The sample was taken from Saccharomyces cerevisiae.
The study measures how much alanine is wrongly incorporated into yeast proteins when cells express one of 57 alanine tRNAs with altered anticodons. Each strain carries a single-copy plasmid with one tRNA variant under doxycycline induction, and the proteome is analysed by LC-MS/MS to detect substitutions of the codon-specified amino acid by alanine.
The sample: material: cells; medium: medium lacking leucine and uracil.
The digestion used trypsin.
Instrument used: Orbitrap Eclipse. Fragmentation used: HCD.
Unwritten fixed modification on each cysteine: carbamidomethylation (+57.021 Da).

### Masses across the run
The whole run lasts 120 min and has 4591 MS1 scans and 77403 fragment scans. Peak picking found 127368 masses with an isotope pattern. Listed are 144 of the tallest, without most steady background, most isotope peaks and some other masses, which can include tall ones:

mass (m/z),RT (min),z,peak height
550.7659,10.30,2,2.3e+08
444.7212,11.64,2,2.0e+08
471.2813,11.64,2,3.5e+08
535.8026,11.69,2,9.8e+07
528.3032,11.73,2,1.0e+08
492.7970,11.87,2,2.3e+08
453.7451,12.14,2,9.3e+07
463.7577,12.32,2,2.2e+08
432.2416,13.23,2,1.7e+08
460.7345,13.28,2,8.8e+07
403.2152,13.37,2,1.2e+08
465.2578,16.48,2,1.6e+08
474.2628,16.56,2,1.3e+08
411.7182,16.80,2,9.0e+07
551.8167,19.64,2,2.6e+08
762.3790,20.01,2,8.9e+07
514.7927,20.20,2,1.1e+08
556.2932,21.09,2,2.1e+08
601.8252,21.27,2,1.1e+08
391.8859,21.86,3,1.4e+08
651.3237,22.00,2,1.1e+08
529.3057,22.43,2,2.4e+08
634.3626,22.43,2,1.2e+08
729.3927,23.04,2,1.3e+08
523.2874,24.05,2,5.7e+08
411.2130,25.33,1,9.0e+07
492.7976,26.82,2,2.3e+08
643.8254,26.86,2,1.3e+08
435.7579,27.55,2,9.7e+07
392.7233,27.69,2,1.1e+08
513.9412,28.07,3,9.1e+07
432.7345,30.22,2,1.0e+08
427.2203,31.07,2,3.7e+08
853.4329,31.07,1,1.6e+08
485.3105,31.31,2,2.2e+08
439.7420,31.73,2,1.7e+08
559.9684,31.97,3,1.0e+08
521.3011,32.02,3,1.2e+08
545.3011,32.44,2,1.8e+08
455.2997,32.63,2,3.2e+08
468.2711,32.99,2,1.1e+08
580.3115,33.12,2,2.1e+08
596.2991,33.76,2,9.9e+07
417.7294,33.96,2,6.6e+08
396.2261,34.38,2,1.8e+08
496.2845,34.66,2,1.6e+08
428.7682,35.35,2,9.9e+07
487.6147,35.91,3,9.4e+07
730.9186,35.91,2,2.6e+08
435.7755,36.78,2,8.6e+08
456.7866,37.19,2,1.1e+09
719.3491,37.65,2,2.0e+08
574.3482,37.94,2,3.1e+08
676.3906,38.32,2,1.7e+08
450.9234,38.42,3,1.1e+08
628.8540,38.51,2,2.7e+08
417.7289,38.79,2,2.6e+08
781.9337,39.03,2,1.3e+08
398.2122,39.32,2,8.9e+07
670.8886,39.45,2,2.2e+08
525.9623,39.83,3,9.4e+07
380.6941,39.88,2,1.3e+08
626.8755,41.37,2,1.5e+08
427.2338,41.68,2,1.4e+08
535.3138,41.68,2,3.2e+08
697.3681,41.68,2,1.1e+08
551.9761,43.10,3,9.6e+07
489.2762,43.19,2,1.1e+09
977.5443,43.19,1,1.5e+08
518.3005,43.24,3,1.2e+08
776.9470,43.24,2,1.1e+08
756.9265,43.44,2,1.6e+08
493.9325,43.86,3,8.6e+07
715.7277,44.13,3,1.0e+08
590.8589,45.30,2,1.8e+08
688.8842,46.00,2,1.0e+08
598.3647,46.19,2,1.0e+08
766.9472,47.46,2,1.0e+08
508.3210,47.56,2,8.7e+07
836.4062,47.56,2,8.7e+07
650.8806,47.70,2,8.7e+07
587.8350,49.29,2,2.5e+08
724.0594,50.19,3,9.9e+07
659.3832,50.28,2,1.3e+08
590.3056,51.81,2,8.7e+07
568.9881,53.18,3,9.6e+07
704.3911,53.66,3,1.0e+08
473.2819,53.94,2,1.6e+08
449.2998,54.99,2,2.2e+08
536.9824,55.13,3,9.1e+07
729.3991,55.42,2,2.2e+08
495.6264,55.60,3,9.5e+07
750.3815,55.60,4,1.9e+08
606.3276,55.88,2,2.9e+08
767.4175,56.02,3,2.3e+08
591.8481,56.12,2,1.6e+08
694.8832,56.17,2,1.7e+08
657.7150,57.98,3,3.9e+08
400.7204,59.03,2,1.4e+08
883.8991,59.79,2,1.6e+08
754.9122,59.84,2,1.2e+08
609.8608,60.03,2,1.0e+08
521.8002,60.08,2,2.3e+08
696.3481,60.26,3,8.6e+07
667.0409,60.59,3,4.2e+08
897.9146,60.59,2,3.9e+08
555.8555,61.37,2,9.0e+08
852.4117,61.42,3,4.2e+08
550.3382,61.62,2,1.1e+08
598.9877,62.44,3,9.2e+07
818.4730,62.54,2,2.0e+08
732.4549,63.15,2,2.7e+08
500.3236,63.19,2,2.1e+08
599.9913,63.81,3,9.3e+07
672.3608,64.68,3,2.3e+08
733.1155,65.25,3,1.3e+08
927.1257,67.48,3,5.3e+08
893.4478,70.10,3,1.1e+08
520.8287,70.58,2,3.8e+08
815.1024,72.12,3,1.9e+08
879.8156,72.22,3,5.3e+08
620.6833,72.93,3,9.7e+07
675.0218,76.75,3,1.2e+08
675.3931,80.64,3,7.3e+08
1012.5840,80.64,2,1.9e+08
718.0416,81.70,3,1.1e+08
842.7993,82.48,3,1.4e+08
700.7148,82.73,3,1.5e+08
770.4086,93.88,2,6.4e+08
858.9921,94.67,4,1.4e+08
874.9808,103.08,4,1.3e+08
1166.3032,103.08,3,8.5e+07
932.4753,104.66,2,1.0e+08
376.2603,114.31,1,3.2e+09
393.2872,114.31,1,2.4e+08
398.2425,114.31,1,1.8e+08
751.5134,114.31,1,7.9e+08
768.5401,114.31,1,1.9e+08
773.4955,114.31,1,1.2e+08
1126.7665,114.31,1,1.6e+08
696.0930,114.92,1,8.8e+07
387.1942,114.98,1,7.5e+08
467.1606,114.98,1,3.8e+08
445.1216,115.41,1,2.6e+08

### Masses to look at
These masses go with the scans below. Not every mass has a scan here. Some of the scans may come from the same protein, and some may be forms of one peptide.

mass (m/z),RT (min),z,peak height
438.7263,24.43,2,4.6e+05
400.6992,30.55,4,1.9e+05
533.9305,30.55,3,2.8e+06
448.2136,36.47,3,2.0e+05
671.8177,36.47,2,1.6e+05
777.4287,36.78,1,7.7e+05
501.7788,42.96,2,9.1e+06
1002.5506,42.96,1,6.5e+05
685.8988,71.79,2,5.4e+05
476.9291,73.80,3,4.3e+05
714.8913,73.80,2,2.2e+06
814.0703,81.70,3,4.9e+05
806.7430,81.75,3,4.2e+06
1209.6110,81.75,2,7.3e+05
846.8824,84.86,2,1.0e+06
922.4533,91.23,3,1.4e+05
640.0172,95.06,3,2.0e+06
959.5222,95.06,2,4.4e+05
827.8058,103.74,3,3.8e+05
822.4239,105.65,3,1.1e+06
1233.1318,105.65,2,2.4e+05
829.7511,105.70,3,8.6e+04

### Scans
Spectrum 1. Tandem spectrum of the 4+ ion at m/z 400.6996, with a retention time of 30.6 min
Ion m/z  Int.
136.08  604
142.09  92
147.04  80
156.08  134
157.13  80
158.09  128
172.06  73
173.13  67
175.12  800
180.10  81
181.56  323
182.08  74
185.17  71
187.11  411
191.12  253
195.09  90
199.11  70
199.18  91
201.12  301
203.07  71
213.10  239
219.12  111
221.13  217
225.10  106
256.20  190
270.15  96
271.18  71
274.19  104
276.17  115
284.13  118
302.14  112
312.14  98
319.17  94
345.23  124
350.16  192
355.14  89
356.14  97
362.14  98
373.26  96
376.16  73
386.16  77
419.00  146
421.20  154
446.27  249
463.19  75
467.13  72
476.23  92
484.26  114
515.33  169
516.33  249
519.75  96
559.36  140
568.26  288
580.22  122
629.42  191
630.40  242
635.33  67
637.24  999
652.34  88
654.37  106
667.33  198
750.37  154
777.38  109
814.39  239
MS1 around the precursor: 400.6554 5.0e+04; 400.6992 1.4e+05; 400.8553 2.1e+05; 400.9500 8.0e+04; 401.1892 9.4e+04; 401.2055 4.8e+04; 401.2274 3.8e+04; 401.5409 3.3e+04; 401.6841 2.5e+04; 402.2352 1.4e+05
Ion assignments: y1-NH3+ = 158.09, y1+ = 175.12, a2+ = 187.11, y2+ = 276.17, y6-NH3++ = 319.17, y8++ = 476.23, y4+ = 484.26, y9++ = 519.75, y6+ = 654.37
Putative peptide: DVTFVSHCGIAHTR [0.99]
Source protein: Glutamine--fructose-6-phosphate aminotransferase [isomerizing] (GFA1, P14742)

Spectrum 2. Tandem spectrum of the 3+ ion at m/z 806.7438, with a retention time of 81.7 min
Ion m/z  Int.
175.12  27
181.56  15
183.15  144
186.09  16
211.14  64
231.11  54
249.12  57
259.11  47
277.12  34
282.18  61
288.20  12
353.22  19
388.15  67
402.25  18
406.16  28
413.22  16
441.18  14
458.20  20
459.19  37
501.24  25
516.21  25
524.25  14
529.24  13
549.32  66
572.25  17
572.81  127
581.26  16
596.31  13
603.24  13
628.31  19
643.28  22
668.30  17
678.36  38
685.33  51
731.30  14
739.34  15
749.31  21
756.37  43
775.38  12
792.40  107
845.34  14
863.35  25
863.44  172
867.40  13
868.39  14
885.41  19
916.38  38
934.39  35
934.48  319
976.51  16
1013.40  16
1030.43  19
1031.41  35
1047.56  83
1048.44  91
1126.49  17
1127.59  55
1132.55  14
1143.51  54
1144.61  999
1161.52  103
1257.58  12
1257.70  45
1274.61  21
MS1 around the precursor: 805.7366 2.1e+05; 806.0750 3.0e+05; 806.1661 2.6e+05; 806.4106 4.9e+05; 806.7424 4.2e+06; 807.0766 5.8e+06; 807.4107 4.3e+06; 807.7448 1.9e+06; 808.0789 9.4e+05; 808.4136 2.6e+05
Ion assignments: y1+ = 175.12, internal LP-CO = 183.15, internal NA = 186.09, internal LP = 211.14, a2+ = 249.12, b2-H2O+ = 259.11, b2+ = 277.12, internal PIA = 282.18, y2+ = 288.20, internal PIAA = 353.22, b3-H2O+ = 388.15, y3+ = 402.25, b3+ = 406.16, internal NANL = 413.22, b4-H2O+ = 459.19, b5-H2O+ = 516.21, y4+ = 549.32, y10++ = 572.81, internal PIAANE = 596.31, b6-H2O+ = 603.24, y5+ = 678.36, b7-H2O+ = 731.30, b7+ = 749.31, y6-NH3+ = 775.38, y6+ = 792.40, b8-H2O+ = 845.34, b8+ = 863.35, y7+ = 863.44, b9-H2O+ = 916.38, b9+ = 934.39, y8+ = 934.48, b10-H2O+ = 1030.43, b10-NH3+ = 1031.41, y9+ = 1047.56, b10+ = 1048.44, y10-NH3+ = 1127.59, b11-H2O+ = 1143.51, y10+ = 1144.61, b11+ = 1161.52, b12-NH3+ = 1257.58, y11+ = 1257.70, b12+ = 1274.61
Putative peptide: EFEAGSQNANLLPIAANEFNLR [0.99]
Source protein: Glutamine--fructose-6-phosphate aminotransferase [isomerizing] (GFA1, P14742)

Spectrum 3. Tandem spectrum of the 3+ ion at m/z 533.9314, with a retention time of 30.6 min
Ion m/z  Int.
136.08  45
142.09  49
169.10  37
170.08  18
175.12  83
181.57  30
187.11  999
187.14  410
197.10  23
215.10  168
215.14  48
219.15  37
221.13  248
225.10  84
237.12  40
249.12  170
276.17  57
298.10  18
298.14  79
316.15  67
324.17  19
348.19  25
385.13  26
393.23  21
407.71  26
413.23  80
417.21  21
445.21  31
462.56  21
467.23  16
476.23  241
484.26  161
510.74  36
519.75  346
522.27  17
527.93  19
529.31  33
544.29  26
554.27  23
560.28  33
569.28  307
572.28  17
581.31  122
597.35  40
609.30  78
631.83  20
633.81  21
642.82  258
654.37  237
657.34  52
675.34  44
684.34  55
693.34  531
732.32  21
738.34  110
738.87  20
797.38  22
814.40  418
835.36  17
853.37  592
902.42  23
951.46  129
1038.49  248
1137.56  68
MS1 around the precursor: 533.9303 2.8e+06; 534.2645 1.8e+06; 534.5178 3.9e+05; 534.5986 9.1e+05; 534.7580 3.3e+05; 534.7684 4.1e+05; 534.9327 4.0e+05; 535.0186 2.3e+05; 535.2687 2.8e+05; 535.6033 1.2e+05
The same neutral mass as scan 1, in a different charge state and at about the same time. Recurring here: that scan's y1+, y2+, y4+, y6+, y8++ and y9++.
Ion assignments: y1+ = 175.12, a2+ = 187.11, internal SH-CO = 197.10, b2+ = 215.10, internal TF-CO = 221.13, internal SH = 225.10, internal TF = 249.12, y2+ = 276.17, internal HC = 298.10, b3-H2O+ = 298.14, b3+ = 316.15, internal VSH = 324.17, internal VTF = 348.19, internal SHC = 385.13, y7++ = 407.71, y3+ = 413.23, b4-H2O+ = 445.21, y12+++ = 462.56, y8++ = 476.23, y4+ = 484.26, y9-H2O++ = 510.74, y9++ = 519.75, prec-H2O+++ = 527.93, y10-H2O++ = 560.28, y10++ = 569.28, y5+ = 597.35, y11-H2O++ = 633.81, y11++ = 642.82, y6+ = 654.37, y12-H2O++ = 684.34, y12++ = 693.34, y7-NH3+ = 797.38, y7+ = 814.40, y8+ = 951.46, y9+ = 1038.49, y10+ = 1137.56
Putative peptide: DVTFVSHCGIAHTR [0.99]
Source protein: Glutamine--fructose-6-phosphate aminotransferase [isomerizing] (GFA1, P14742)

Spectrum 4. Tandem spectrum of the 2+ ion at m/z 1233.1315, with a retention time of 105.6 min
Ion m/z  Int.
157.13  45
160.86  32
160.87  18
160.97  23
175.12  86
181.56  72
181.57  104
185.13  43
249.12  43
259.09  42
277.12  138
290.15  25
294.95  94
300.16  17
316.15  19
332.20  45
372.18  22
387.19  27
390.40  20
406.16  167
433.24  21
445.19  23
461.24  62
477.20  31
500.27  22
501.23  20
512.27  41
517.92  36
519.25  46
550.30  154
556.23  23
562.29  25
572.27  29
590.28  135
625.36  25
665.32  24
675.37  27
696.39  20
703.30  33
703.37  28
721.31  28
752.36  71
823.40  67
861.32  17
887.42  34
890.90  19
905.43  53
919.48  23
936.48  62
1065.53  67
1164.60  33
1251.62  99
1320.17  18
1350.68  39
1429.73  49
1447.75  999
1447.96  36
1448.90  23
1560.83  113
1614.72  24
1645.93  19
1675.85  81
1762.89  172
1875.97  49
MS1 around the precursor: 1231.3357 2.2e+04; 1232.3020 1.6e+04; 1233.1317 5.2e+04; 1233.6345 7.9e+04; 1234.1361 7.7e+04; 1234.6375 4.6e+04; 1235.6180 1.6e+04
Ion assignments: a2+ = 157.13, y1+ = 175.12, b2+ = 185.13, internal FE-CO = 249.12, internal EE = 259.09, internal FE = 277.12, y2+ = 290.15, internal LSD = 316.15, b3+ = 332.20, internal EEL = 372.18, internal LASD = 387.19, internal FEE = 406.16, a4+ = 433.24, internal ELSD = 445.19, b4+ = 461.24, internal PVSVE = 512.27, internal IFEE = 519.25, y4+ = 550.30, a5+ = 562.29, b5-H2O+ = 572.27, b5+ = 590.28, internal PVSVEL = 625.36, y5+ = 665.32, a6+ = 675.37, b6+ = 703.37, y6+ = 752.36, y7+ = 823.40, b8-H2O+ = 887.42, b8+ = 905.43, y8+ = 936.48, y9+ = 1065.53, y10+ = 1164.60, y11+ = 1251.62, y13-H2O+ = 1429.73, y13+ = 1447.75, y14+ = 1560.83, y15+ = 1675.85, y16+ = 1762.89, y17+ = 1875.97
Putative peptide: AIFEELSDIPVSVELASDFLDR [0.99]
Source protein: Glutamine--fructose-6-phosphate aminotransferase [isomerizing] (GFA1, P14742)

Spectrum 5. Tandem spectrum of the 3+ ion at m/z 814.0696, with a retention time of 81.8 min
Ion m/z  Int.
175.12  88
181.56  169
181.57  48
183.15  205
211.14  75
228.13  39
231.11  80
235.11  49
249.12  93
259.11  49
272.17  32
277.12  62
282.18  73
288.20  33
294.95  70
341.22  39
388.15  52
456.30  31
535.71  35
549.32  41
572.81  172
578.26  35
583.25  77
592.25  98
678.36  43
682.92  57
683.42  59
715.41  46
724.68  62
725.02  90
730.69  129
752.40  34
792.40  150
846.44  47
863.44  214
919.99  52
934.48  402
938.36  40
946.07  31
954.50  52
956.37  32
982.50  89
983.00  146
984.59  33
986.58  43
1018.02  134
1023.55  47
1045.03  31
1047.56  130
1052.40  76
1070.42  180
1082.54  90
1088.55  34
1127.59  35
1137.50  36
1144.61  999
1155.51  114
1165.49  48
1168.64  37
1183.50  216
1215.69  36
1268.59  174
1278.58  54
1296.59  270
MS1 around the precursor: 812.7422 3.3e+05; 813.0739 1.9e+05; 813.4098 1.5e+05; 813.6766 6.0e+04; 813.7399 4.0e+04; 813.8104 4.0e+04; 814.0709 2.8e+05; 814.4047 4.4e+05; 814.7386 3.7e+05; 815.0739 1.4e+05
Ion assignments: no assignments
Putative peptide: unknown

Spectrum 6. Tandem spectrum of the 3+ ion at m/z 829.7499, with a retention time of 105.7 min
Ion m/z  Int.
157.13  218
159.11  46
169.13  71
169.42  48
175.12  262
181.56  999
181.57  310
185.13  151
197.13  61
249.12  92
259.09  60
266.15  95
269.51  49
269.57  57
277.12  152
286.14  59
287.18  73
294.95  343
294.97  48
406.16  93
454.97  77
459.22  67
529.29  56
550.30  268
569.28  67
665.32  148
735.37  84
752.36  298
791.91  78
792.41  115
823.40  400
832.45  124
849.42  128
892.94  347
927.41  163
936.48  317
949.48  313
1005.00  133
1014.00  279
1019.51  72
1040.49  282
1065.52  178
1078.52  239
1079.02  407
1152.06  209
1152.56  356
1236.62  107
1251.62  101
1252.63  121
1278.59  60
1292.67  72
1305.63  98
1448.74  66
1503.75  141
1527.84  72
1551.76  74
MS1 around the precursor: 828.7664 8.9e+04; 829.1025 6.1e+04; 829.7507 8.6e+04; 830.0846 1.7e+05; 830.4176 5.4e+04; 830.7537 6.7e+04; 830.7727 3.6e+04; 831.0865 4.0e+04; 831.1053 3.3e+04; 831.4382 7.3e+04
Compared with scan 4, the neutral mass is about 21.98 Da heavier. Recurring here: scan 4's y1+, y4+, y5+, y6+, y7+, y8+, y9+ and y11+. Shifted by that mass: that scan's b8+ to 927.41.
Ion assignments: a2+ = 157.13, internal PV-CO = 169.13, y1+ = 175.12, b2+ = 185.13, internal PV = 197.13, internal FE-CO = 249.12, internal EE = 259.09, internal FE = 277.12, internal FEE = 406.16, y4+ = 550.30, y5+ = 665.32, y6+ = 752.36, y7+ = 823.40, y15++ = 849.42, y16++ = 892.94, b8+ = 927.41, y8+ = 936.48, y17++ = 949.48, y18-H2O++ = 1005.00, y18++ = 1014.00, b9+ = 1040.49, y9+ = 1065.52, y19++ = 1078.52, y19++ 13C = 1079.02, y20++ = 1152.06, y20++ 13C = 1152.56, b11+ = 1236.62, y11+ = 1251.62, y11+ 13C = 1252.63, b12-H2O+ = 1305.63, b14+ = 1551.76
Putative peptide: AIFEELSDIPVSVELASDFLDR + a sodium ion in place of a proton (+21.982 Da) (site open) [0.90]
Source protein: Glutamine--fructose-6-phosphate aminotransferase [isomerizing] (GFA1, P14742)

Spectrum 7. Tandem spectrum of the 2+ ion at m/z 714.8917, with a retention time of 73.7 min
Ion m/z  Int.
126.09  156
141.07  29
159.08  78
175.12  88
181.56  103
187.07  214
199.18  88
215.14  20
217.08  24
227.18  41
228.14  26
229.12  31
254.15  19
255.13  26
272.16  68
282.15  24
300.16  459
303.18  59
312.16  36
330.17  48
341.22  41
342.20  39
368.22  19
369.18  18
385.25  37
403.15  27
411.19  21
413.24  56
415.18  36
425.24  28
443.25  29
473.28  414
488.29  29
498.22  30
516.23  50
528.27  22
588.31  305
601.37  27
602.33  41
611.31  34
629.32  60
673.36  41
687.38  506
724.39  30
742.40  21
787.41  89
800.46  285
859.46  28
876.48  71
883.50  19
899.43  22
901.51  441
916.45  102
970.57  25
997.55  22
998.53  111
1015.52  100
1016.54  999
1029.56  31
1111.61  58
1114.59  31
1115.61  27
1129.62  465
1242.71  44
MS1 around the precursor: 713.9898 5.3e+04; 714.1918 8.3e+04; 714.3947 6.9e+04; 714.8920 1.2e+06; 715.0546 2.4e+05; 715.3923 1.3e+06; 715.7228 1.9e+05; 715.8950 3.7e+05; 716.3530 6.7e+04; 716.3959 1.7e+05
Ion assignments: a2+ = 159.08, y1+ = 175.12, b2+ = 187.07, internal II-CO = 199.18, internal TL = 215.14, internal DT = 217.08, internal II = 227.18, internal ID = 229.12, a3+ = 272.16, b3-H2O+ = 282.15, b3+ = 300.16, y2+ = 303.18, internal IDT-H2O = 312.16, internal IDT = 330.17, internal IID = 342.20, a4+ = 385.25, b4+ = 413.24, internal IIDT = 443.25, y4+ = 473.28, b5+ = 528.27, y5+ = 588.31, b6-H2O+ = 611.31, b6+ = 629.32, y6+ = 687.38, b7-H2O+ = 724.39, b7+ = 742.40, y7+ = 800.46, y8-H2O+ = 883.50, y8+ = 901.51, y9-H2O+ = 998.53, y9+ = 1016.54, y10-H2O+ = 1111.61, y10+ = 1129.62, y11+ = 1242.71
Putative peptide: GEIIDTLVDGLQR [0.99]
Source protein: Glutamine--fructose-6-phosphate aminotransferase [isomerizing] (GFA1, P14742)

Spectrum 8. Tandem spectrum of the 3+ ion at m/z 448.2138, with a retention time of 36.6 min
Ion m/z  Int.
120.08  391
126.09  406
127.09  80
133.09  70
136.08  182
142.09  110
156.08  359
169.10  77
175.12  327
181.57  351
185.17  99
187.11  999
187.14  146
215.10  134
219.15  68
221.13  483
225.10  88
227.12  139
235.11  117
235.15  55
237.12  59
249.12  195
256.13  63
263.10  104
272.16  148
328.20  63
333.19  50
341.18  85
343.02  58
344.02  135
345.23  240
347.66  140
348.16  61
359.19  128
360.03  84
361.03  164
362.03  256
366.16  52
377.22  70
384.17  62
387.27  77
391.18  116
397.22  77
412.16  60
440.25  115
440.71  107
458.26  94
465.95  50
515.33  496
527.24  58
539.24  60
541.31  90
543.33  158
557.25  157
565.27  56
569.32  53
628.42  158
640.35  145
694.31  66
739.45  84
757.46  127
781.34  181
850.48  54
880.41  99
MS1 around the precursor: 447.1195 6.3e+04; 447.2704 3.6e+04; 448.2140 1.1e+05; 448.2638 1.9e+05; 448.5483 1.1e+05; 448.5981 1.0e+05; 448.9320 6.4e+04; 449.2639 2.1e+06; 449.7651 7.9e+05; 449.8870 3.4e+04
Compared with scan 1, the neutral mass is about 257.15 Da lighter. Moved by the same mass, divided by the ion's charge: that scan's y4+ to 227.12 (y2+ here), y6+ to 397.22 (y4+ here), y8++ to 347.66 (y6++ here), y9++ to 391.18 (y7++ here).
Ion assignments: immonium F = 120.08, y1+ = 156.08, a2+ = 187.11, b2+ = 215.10, y2+ = 227.12, y6++ = 347.66, y7++ = 391.18, y4+ = 397.22, y8++ = 440.71, y5+ = 557.25, y6+ = 694.31, y7+ = 781.34, y8+ = 880.41
Putative peptide: DVTFVSHCGIAH [0.99]
Source protein: Glutamine--fructose-6-phosphate aminotransferase [isomerizing] (GFA1, P14742)

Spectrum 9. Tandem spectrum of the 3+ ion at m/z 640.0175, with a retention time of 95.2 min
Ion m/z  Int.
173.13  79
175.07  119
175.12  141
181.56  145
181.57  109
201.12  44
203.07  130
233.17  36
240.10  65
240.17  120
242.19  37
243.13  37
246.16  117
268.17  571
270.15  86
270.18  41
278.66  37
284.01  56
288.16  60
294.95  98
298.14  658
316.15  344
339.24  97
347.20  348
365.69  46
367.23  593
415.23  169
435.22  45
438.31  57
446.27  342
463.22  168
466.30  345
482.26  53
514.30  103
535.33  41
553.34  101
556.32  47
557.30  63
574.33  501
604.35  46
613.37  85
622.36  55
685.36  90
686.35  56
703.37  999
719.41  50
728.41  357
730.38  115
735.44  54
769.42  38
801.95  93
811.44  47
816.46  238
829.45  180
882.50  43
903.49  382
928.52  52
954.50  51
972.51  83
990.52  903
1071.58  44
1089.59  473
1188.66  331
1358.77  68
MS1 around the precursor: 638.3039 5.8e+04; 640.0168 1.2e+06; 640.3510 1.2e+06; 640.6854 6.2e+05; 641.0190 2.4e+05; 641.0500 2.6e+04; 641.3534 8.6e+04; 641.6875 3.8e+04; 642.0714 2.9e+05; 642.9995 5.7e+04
Ion assignments: internal SL-CO = 173.13, a2+ = 175.07, y1+ = 175.12, internal SL = 201.12, b2+ = 203.07, internal PK(+42.01)-CO = 240.17, internal K(+42.01)V-CO = 242.19, internal IE = 243.13, y2+ = 246.16, internal PK(+42.01) = 268.17, internal K(+42.01)V = 270.18, y5-H2O++ = 278.66, a3+ = 288.16, b3-H2O+ = 298.14, b3+ = 316.15, y3+ = 347.20, b6++ = 365.69, internal PK(+42.01)V = 367.23, internal FPK(+42.01) = 415.23, a4+ = 435.22, y4+ = 446.27, b4+ = 463.22, internal PK(+42.01)VV = 466.30, internal FPK(+42.01)V = 514.30, internal PK(+42.01)VVS = 553.34, y5-H2O+ = 556.32, y5-NH3+ = 557.30, y5+ = 574.33, y6-H2O+ = 685.36, y6-NH3+ = 686.35, y6+ = 703.37, y13-H2O++ = 719.41, y13++ = 728.41, b6+ = 730.38, y14++ = 801.95, b7-H2O+ = 811.44, y7+ = 816.46, b7+ = 829.45, y8+ = 903.49, b8+ = 928.52, y9-H2O+ = 972.51, y9+ = 990.52, y10-H2O+ = 1071.58, y10+ = 1089.59, y11+ = 1188.66, y12+ = 1358.77
Putative peptide: DSLFPK(+42.01)VVSSIEQVTAR [0.99]
Source protein: Glutamine--fructose-6-phosphate aminotransferase [isomerizing] (GFA1, P14742)

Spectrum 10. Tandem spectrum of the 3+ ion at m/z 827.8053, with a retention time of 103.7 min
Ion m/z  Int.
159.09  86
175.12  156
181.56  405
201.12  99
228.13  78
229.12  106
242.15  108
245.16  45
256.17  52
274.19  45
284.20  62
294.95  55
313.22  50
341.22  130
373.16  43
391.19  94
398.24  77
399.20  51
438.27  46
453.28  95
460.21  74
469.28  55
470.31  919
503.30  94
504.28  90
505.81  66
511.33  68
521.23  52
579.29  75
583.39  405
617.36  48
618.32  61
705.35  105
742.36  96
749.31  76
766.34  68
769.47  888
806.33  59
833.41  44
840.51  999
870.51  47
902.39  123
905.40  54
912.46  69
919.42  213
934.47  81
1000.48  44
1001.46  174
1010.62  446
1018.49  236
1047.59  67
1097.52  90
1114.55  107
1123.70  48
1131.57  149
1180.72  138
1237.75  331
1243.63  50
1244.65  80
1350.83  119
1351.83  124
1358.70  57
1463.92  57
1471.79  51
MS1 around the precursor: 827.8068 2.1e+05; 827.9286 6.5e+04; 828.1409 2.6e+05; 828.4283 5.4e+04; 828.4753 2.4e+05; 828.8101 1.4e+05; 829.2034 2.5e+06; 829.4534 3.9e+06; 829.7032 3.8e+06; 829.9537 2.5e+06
Ion assignments: immonium W = 159.09, y1+ = 175.12, a2+ = 201.12, internal LGG = 228.13, b2+ = 229.12, internal K(+42.01)A = 242.15, y2+ = 274.19, internal LK(+42.01) = 284.20, internal GLK(+42.01) = 341.22, internal GGLK(+42.01) = 398.24, internal NNK(+42.01) = 399.20, y4-NH3+ = 453.28, b7++ = 460.21, y4+ = 470.31, y8++ = 505.81, b4+ = 521.23, y5+ = 583.39, b6+ = 749.31, y6+ = 769.47, y7+ = 840.51, b7-NH3+ = 902.39, b7+ = 919.42, b8-H2O+ = 1000.48, b8-NH3+ = 1001.46, y8+ = 1010.62, b8+ = 1018.49, b9-NH3+ = 1114.55, y9+ = 1123.70, b9+ = 1131.57, y10+ = 1180.72, y11+ = 1237.75, b10+ = 1244.65, y12+ = 1350.83, y12+ 13C = 1351.83, b12+ = 1358.70, y13+ = 1463.92, b13+ = 1471.79
Putative peptide: IDYENNK(+42.01)VILGGLK(+42.01)AWLPVVR [0.90]
Source protein: Glutamine--fructose-6-phosphate aminotransferase [isomerizing] (GFA1, P14742)

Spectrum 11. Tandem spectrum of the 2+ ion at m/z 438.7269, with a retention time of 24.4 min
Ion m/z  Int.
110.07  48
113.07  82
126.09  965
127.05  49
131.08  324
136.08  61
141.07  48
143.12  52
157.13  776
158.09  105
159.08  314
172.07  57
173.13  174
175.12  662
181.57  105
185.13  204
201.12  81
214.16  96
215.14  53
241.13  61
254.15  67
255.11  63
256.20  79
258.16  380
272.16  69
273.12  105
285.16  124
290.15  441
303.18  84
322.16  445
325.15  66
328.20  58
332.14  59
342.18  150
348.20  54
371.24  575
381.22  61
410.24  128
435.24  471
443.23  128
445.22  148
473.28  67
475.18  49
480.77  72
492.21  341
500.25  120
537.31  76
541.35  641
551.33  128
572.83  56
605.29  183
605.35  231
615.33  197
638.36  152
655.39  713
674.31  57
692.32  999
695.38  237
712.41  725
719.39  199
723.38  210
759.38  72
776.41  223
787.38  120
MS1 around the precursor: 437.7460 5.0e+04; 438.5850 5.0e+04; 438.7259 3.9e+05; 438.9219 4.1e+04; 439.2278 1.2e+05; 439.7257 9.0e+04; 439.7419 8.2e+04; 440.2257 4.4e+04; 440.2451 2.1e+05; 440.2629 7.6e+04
Ion assignments: a2+ = 157.13, y1-NH3+ = 158.09, y1+ = 175.12, b2+ = 185.13, b3-H2O+ = 254.15, b3+ = 272.16, y2-NH3+ = 273.12, y2+ = 290.15, y4-NH3+ = 475.18, y4+ = 492.21, y5+ = 605.29, y6-H2O+ = 674.31, y6+ = 692.32
Putative peptide: ALSLSDDR [0.99]
Source protein: Glutamine--fructose-6-phosphate aminotransferase [isomerizing] (GFA1, P14742)

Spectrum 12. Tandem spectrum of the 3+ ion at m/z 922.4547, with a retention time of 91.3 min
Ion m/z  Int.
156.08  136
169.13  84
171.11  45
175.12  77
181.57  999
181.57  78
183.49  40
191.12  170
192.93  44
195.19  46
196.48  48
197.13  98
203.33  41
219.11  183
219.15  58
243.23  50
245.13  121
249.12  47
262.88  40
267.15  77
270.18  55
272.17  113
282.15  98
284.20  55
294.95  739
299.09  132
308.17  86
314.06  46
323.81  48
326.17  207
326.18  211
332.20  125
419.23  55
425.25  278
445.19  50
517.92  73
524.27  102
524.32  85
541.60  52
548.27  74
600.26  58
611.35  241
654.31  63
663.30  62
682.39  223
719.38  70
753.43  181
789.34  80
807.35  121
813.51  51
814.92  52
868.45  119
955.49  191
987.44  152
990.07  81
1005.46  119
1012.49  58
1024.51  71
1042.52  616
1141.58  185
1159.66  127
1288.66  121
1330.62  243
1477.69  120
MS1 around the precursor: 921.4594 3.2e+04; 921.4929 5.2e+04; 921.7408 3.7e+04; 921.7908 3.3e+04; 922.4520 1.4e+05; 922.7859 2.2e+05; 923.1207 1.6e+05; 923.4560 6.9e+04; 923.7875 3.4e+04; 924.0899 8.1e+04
Ion assignments: y1+ = 156.08, internal PV-CO = 169.13, a2+ = 191.12, internal PV = 197.13, b2+ = 219.11, internal VK(+42.01) = 270.18, y2-H2O+ = 308.17, internal PVE = 326.17, y2+ = 326.18, b3+ = 332.20, b4+ = 419.23, y3+ = 425.25, internal LSED = 445.19, internal PTPVE = 524.27, y4+ = 524.32, b5+ = 548.27, y5+ = 611.35, b6+ = 663.30, y6+ = 682.39, internal PVEFFV = 719.38, y7+ = 753.43, b8-H2O+ = 789.34, b8+ = 807.35, y8+ = 868.45, y9+ = 955.49, b10-H2O+ = 987.44, b10+ = 1005.46, y10-H2O+ = 1024.51, y10+ = 1042.52, y11+ = 1141.58, y12+ = 1288.66, b13+ = 1330.62, b14+ = 1477.69
Putative peptide: AFLSEDGSPTPVEFFVSSDAASVVK(+42.01)H [0.99]
Source protein: Glutamine--fructose-6-phosphate aminotransferase [isomerizing] (GFA1, P14742)

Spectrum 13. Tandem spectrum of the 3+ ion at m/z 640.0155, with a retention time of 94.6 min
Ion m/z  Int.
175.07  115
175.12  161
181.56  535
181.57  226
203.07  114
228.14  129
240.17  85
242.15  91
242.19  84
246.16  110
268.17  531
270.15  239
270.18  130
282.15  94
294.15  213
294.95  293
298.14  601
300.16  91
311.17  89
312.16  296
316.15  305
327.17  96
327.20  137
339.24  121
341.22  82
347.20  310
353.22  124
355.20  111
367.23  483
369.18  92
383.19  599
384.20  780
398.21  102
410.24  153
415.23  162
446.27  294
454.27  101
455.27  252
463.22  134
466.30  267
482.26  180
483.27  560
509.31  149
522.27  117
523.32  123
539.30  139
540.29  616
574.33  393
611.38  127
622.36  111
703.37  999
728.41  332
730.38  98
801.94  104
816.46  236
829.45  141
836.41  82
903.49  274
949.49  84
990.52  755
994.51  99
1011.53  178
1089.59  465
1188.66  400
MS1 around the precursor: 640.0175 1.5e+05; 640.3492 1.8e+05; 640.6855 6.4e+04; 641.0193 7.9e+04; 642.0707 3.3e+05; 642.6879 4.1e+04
Same precursor as scan 9. Shared peaks include that scan's y6+, y7+, y8+, y9+, y10+, y11+, y13++ and y14++.
Ion assignments: a2+ = 175.07, y1+ = 175.12, b2+ = 203.07, internal QV = 228.14, internal PK(+42.01)-CO = 240.17, internal K(+42.01)V-CO = 242.19, y2+ = 246.16, internal PK(+42.01) = 268.17, internal K(+42.01)V = 270.18, b3-H2O+ = 298.14, b3+ = 316.15, y3+ = 347.20, internal PK(+42.01)V = 367.23, internal FPK(+42.01) = 415.23, y4+ = 446.27, b4+ = 463.22, internal PK(+42.01)VV = 466.30, y5+ = 574.33, y6+ = 703.37, y13++ = 728.41, b6+ = 730.38, y14++ = 801.94, y7+ = 816.46, b7+ = 829.45, y8+ = 903.49, y9+ = 990.52, y10+ = 1089.59, y11+ = 1188.66
Putative peptide: DSLFPK(+42.01)VVSSIEQVTAR [0.99]
Source protein: Glutamine--fructose-6-phosphate aminotransferase [isomerizing] (GFA1, P14742)

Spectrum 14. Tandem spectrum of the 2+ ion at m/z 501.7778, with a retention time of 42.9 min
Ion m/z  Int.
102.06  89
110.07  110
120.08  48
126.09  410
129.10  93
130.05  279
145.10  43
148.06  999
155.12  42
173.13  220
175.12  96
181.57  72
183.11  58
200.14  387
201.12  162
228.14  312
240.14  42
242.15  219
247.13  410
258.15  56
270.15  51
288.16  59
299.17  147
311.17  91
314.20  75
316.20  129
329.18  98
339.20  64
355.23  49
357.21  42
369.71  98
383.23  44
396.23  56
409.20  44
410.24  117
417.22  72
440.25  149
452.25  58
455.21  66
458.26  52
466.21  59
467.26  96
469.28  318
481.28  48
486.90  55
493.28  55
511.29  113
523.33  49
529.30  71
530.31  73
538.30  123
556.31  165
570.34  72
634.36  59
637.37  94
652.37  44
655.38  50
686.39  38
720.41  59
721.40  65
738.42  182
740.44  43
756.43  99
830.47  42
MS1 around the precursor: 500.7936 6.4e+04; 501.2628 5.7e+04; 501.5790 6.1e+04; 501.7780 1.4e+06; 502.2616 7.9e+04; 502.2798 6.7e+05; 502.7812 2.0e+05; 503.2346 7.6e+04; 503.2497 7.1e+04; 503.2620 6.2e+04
Ion assignments: immonium E = 102.06, immonium K(ac)-NH3 = 126.09, y1-H2O+ = 130.05, y1+ = 148.06, internal VT-CO = 173.13, internal VT-H2O = 183.11, a2+ = 200.14, internal VT = 201.12, b2+ = 228.14, internal K(+42.01)S-H2O = 240.14, internal AK(+42.01) = 242.15, y2+ = 247.13, internal K(+42.01)S = 258.15, b5-NH3++ = 270.15, internal SVT = 288.16, b3+ = 299.17, internal AK(+42.01)S-H2O = 311.17, internal AK(+42.01)S = 329.18, internal K(+42.01)SV-H2O = 339.20, internal LAK(+42.01) = 355.23, internal K(+42.01)SV = 357.21, b7-H2O++ = 369.71, b4-NH3+ = 452.25, internal K(+42.01)SVT = 458.26, b4+ = 469.28, b5-H2O+ = 538.30, b5+ = 556.31, b6-H2O+ = 637.37, b6+ = 655.38, b7-H2O+ = 738.42, b7+ = 756.43
Putative peptide: NLAK(+42.01)SVTVE [0.99]
Source protein: Glutamine--fructose-6-phosphate aminotransferase [isomerizing] (GFA1, P14742)

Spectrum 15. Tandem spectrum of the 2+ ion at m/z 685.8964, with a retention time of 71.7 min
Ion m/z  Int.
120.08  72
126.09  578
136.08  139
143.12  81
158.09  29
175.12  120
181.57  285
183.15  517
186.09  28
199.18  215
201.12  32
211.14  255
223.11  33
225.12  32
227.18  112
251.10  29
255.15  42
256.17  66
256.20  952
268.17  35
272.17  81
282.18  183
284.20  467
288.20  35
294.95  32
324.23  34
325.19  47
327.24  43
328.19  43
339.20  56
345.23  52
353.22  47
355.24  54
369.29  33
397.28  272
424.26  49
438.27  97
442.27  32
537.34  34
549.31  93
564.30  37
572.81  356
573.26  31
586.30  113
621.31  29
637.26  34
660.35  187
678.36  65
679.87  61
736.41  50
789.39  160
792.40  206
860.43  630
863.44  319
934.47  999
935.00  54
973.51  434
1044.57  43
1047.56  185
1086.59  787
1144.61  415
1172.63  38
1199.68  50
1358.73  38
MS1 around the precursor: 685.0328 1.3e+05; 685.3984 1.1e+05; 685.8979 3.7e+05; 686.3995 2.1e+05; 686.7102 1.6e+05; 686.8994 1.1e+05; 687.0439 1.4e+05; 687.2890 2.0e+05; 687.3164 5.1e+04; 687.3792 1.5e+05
Compared with scan 2, this peptide measures about 1047.43 Da lighter. Shared peaks include scan 2's y4+, y5+, y6+, y7+, y8+, y9+, y10+ and y10++. Moved by the same mass: that scan's b12+ to 227.18 (b2+ here).
Ion assignments: immonium F = 120.08, y1-NH3+ = 158.09, y1+ = 175.12, a2+ = 199.18, b2+ = 227.18, internal IAA = 256.17, internal PIA = 282.18, y2+ = 288.20, b3+ = 324.23, internal PIAA = 353.22, y4+ = 549.31, y10++ = 572.81, y5-H2O+ = 660.35, y5+ = 678.36, y6+ = 792.40, y7+ = 863.44, y8+ = 934.47, y9+ = 1047.56, y10+ = 1144.61
Putative peptide: LLPIAANEFNLR [0.99]
Source protein: Glutamine--fructose-6-phosphate aminotransferase [isomerizing] (GFA1, P14742)

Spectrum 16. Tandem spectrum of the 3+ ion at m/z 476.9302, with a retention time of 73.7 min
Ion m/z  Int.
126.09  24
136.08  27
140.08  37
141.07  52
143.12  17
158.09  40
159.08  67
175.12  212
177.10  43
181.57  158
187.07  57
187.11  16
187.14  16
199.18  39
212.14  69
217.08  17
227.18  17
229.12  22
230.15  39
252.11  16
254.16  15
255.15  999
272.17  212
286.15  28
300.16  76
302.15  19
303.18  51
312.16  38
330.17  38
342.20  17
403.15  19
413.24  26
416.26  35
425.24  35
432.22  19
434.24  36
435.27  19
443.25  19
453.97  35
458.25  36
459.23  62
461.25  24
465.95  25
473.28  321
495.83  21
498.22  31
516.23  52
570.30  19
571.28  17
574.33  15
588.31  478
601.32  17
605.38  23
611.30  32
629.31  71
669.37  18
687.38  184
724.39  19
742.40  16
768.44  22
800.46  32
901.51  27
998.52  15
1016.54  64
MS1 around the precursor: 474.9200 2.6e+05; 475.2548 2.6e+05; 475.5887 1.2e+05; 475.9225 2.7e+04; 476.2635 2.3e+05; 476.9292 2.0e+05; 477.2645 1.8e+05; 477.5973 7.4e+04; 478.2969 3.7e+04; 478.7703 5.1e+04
Same neutral mass as scan 7, at another charge and at about the same time. Shared peaks include scan 7's y1+, y2+, y4+, y5+, y6+, y7+, y8+ and y9+.
Ion assignments: y1-NH3+ = 158.09, a2+ = 159.08, y1+ = 175.12, b2+ = 187.07, internal II-CO = 199.18, internal DT = 217.08, internal II = 227.18, internal ID = 229.12, y2-NH3+ = 286.15, b3+ = 300.16, y2+ = 303.18, internal IDT-H2O = 312.16, internal IDT = 330.17, internal IID = 342.20, b4+ = 413.24, y3+ = 416.26, internal IIDT = 443.25, y4+ = 473.28, y5-H2O+ = 570.30, y5-NH3+ = 571.28, y5+ = 588.31, a6+ = 601.32, b6-H2O+ = 611.30, b6+ = 629.31, y6-H2O+ = 669.37, y6+ = 687.38, b7-H2O+ = 724.39, b7+ = 742.40, y7+ = 800.46, y8+ = 901.51, y9-H2O+ = 998.52, y9+ = 1016.54
Putative peptide: GEIIDTLVDGLQR [0.99]
Source protein: Glutamine--fructose-6-phosphate aminotransferase [isomerizing] (GFA1, P14742)

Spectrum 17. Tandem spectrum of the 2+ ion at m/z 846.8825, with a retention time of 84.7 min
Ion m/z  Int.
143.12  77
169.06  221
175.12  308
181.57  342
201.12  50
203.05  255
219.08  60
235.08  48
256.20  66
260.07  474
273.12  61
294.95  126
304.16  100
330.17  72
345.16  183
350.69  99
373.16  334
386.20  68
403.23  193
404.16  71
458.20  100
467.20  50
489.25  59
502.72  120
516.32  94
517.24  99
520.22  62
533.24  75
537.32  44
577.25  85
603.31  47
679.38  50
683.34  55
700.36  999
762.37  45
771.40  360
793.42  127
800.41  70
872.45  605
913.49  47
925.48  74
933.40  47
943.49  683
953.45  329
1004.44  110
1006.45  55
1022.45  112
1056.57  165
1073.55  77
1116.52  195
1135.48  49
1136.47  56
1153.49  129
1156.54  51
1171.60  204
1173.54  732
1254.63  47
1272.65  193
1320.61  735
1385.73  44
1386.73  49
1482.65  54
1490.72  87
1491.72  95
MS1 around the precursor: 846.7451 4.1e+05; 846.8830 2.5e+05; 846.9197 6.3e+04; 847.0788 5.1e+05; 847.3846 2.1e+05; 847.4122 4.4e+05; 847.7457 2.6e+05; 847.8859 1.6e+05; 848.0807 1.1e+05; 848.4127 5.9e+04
Ion assignments: y1+ = 175.12, b1+ = 203.05, b2+ = 260.07, y2+ = 304.16, a3+ = 345.16, b3+ = 373.16, y3-NH3+ = 386.20, y3+ = 403.23, y4+ = 516.32, b4+ = 520.22, b5+ = 577.25, y5+ = 679.38, y6+ = 793.42, y7+ = 953.45, y8+ = 1116.52, y9+ = 1173.54, y10+ = 1320.61, y12+ = 1490.72, y12+ 13C = 1491.72
Putative peptide: (+42.01)-CGIFGYCNYLVER [0.99]
Source protein: Glutamine--fructose-6-phosphate aminotransferase [isomerizing] (GFA1, P14742)

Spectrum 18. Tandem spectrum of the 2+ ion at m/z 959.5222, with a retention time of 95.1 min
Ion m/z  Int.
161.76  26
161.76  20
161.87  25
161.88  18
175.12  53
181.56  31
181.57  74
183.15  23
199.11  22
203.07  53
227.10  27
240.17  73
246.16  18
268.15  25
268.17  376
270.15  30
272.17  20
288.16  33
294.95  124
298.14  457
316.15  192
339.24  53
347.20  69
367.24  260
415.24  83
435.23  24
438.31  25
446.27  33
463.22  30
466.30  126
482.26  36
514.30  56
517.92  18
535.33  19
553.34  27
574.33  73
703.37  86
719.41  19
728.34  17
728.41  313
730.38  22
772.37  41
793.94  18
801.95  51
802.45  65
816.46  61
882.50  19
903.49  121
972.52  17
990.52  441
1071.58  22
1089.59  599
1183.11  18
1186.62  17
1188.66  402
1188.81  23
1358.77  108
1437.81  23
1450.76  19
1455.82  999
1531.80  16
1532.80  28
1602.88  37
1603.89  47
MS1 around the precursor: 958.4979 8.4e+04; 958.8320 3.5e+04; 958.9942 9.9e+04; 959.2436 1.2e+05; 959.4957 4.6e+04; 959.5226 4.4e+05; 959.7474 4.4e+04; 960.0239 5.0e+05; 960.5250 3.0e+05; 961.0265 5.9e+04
Same neutral mass as scan 9, at another charge and at about the same time. The peaks in common include scan 9's y7+, y8+, y9+, y10+, y11+, y12+, y13++ and y14++.
Ion assignments: y1+ = 175.12, b2+ = 203.07, internal PK(+42.01)-CO = 240.17, y2+ = 246.16, internal PK(+42.01) = 268.17, a3+ = 288.16, b3-H2O+ = 298.14, b3+ = 316.15, y3+ = 347.20, internal PK(+42.01)V = 367.24, internal FPK(+42.01) = 415.24, a4+ = 435.23, y4+ = 446.27, b4+ = 463.22, internal PK(+42.01)VV = 466.30, internal FPK(+42.01)V = 514.30, internal PK(+42.01)VVS = 553.34, y5+ = 574.33, y6+ = 703.37, y13-H2O++ = 719.41, y13++ = 728.41, b6+ = 730.38, y14++ = 801.95, y14++ 13C = 802.45, y7+ = 816.46, y8+ = 903.49, y9-H2O+ = 972.52, y9+ = 990.52, y10-H2O+ = 1071.58, y10+ = 1089.59, y11+ = 1188.66, y12+ = 1358.77, y13-H2O+ = 1437.81, y13+ = 1455.82, y14+ = 1602.88, y14+ 13C = 1603.89
Putative peptide: DSLFPK(+42.01)VVSSIEQVTAR [0.99]
Source protein: Glutamine--fructose-6-phosphate aminotransferase [isomerizing] (GFA1, P14742)

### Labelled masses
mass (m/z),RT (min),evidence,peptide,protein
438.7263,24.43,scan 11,ALSLSDDR,GFA1
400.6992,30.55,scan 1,DVTFVSHCGIAHTR,GFA1
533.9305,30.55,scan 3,DVTFVSHCGIAHTR,GFA1
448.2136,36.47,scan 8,DVTFVSHCGIAH,GFA1
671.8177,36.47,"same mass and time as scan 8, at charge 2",DVTFVSHCGIAH,GFA1
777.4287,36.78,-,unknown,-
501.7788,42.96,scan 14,NLAK(+42.01)SVTVE,GFA1
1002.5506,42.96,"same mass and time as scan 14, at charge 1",NLAK(+42.01)SVTVE,GFA1
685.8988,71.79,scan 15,LLPIAANEFNLR,GFA1
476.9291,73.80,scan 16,GEIIDTLVDGLQR,GFA1
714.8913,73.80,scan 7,GEIIDTLVDGLQR,GFA1
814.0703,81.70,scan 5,unknown,-
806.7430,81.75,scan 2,EFEAGSQNANLLPIAANEFNLR,GFA1
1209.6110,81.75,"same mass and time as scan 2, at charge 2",EFEAGSQNANLLPIAANEFNLR,GFA1
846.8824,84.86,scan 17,(+42.01)-CGIFGYCNYLVER,GFA1
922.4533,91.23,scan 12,AFLSEDGSPTPVEFFVSSDAASVVK(+42.01)H,GFA1
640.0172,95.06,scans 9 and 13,DSLFPK(+42.01)VVSSIEQVTAR,GFA1
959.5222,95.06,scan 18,DSLFPK(+42.01)VVSSIEQVTAR,GFA1
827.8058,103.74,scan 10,IDYENNK(+42.01)VILGGLK(+42.01)AWLPVVR,GFA1
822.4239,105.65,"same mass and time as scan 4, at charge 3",AIFEELSDIPVSVELASDFLDR,GFA1
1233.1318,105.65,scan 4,AIFEELSDIPVSVELASDFLDR,GFA1
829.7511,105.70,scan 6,AIFEELSDIPVSVELASDFLDR + a sodium ion in place of a proton (+21.982 Da) (site open),GFA1

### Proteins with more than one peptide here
- Scans 1, 2, 3, 4, 6, 7, 8, 9, 10, 11, 12, 13, 14, 15, 16, 17 and 18: 12 peptides of Glutamine--fructose-6-phosphate aminotransferase [isomerizing] (GFA1, P14742). These scans cover residues 2-14, 17-29, 74-87, 248-269, 275-300, 375-395, 417-438, 520-527, 628-644 and 709-717 of its 717 residues.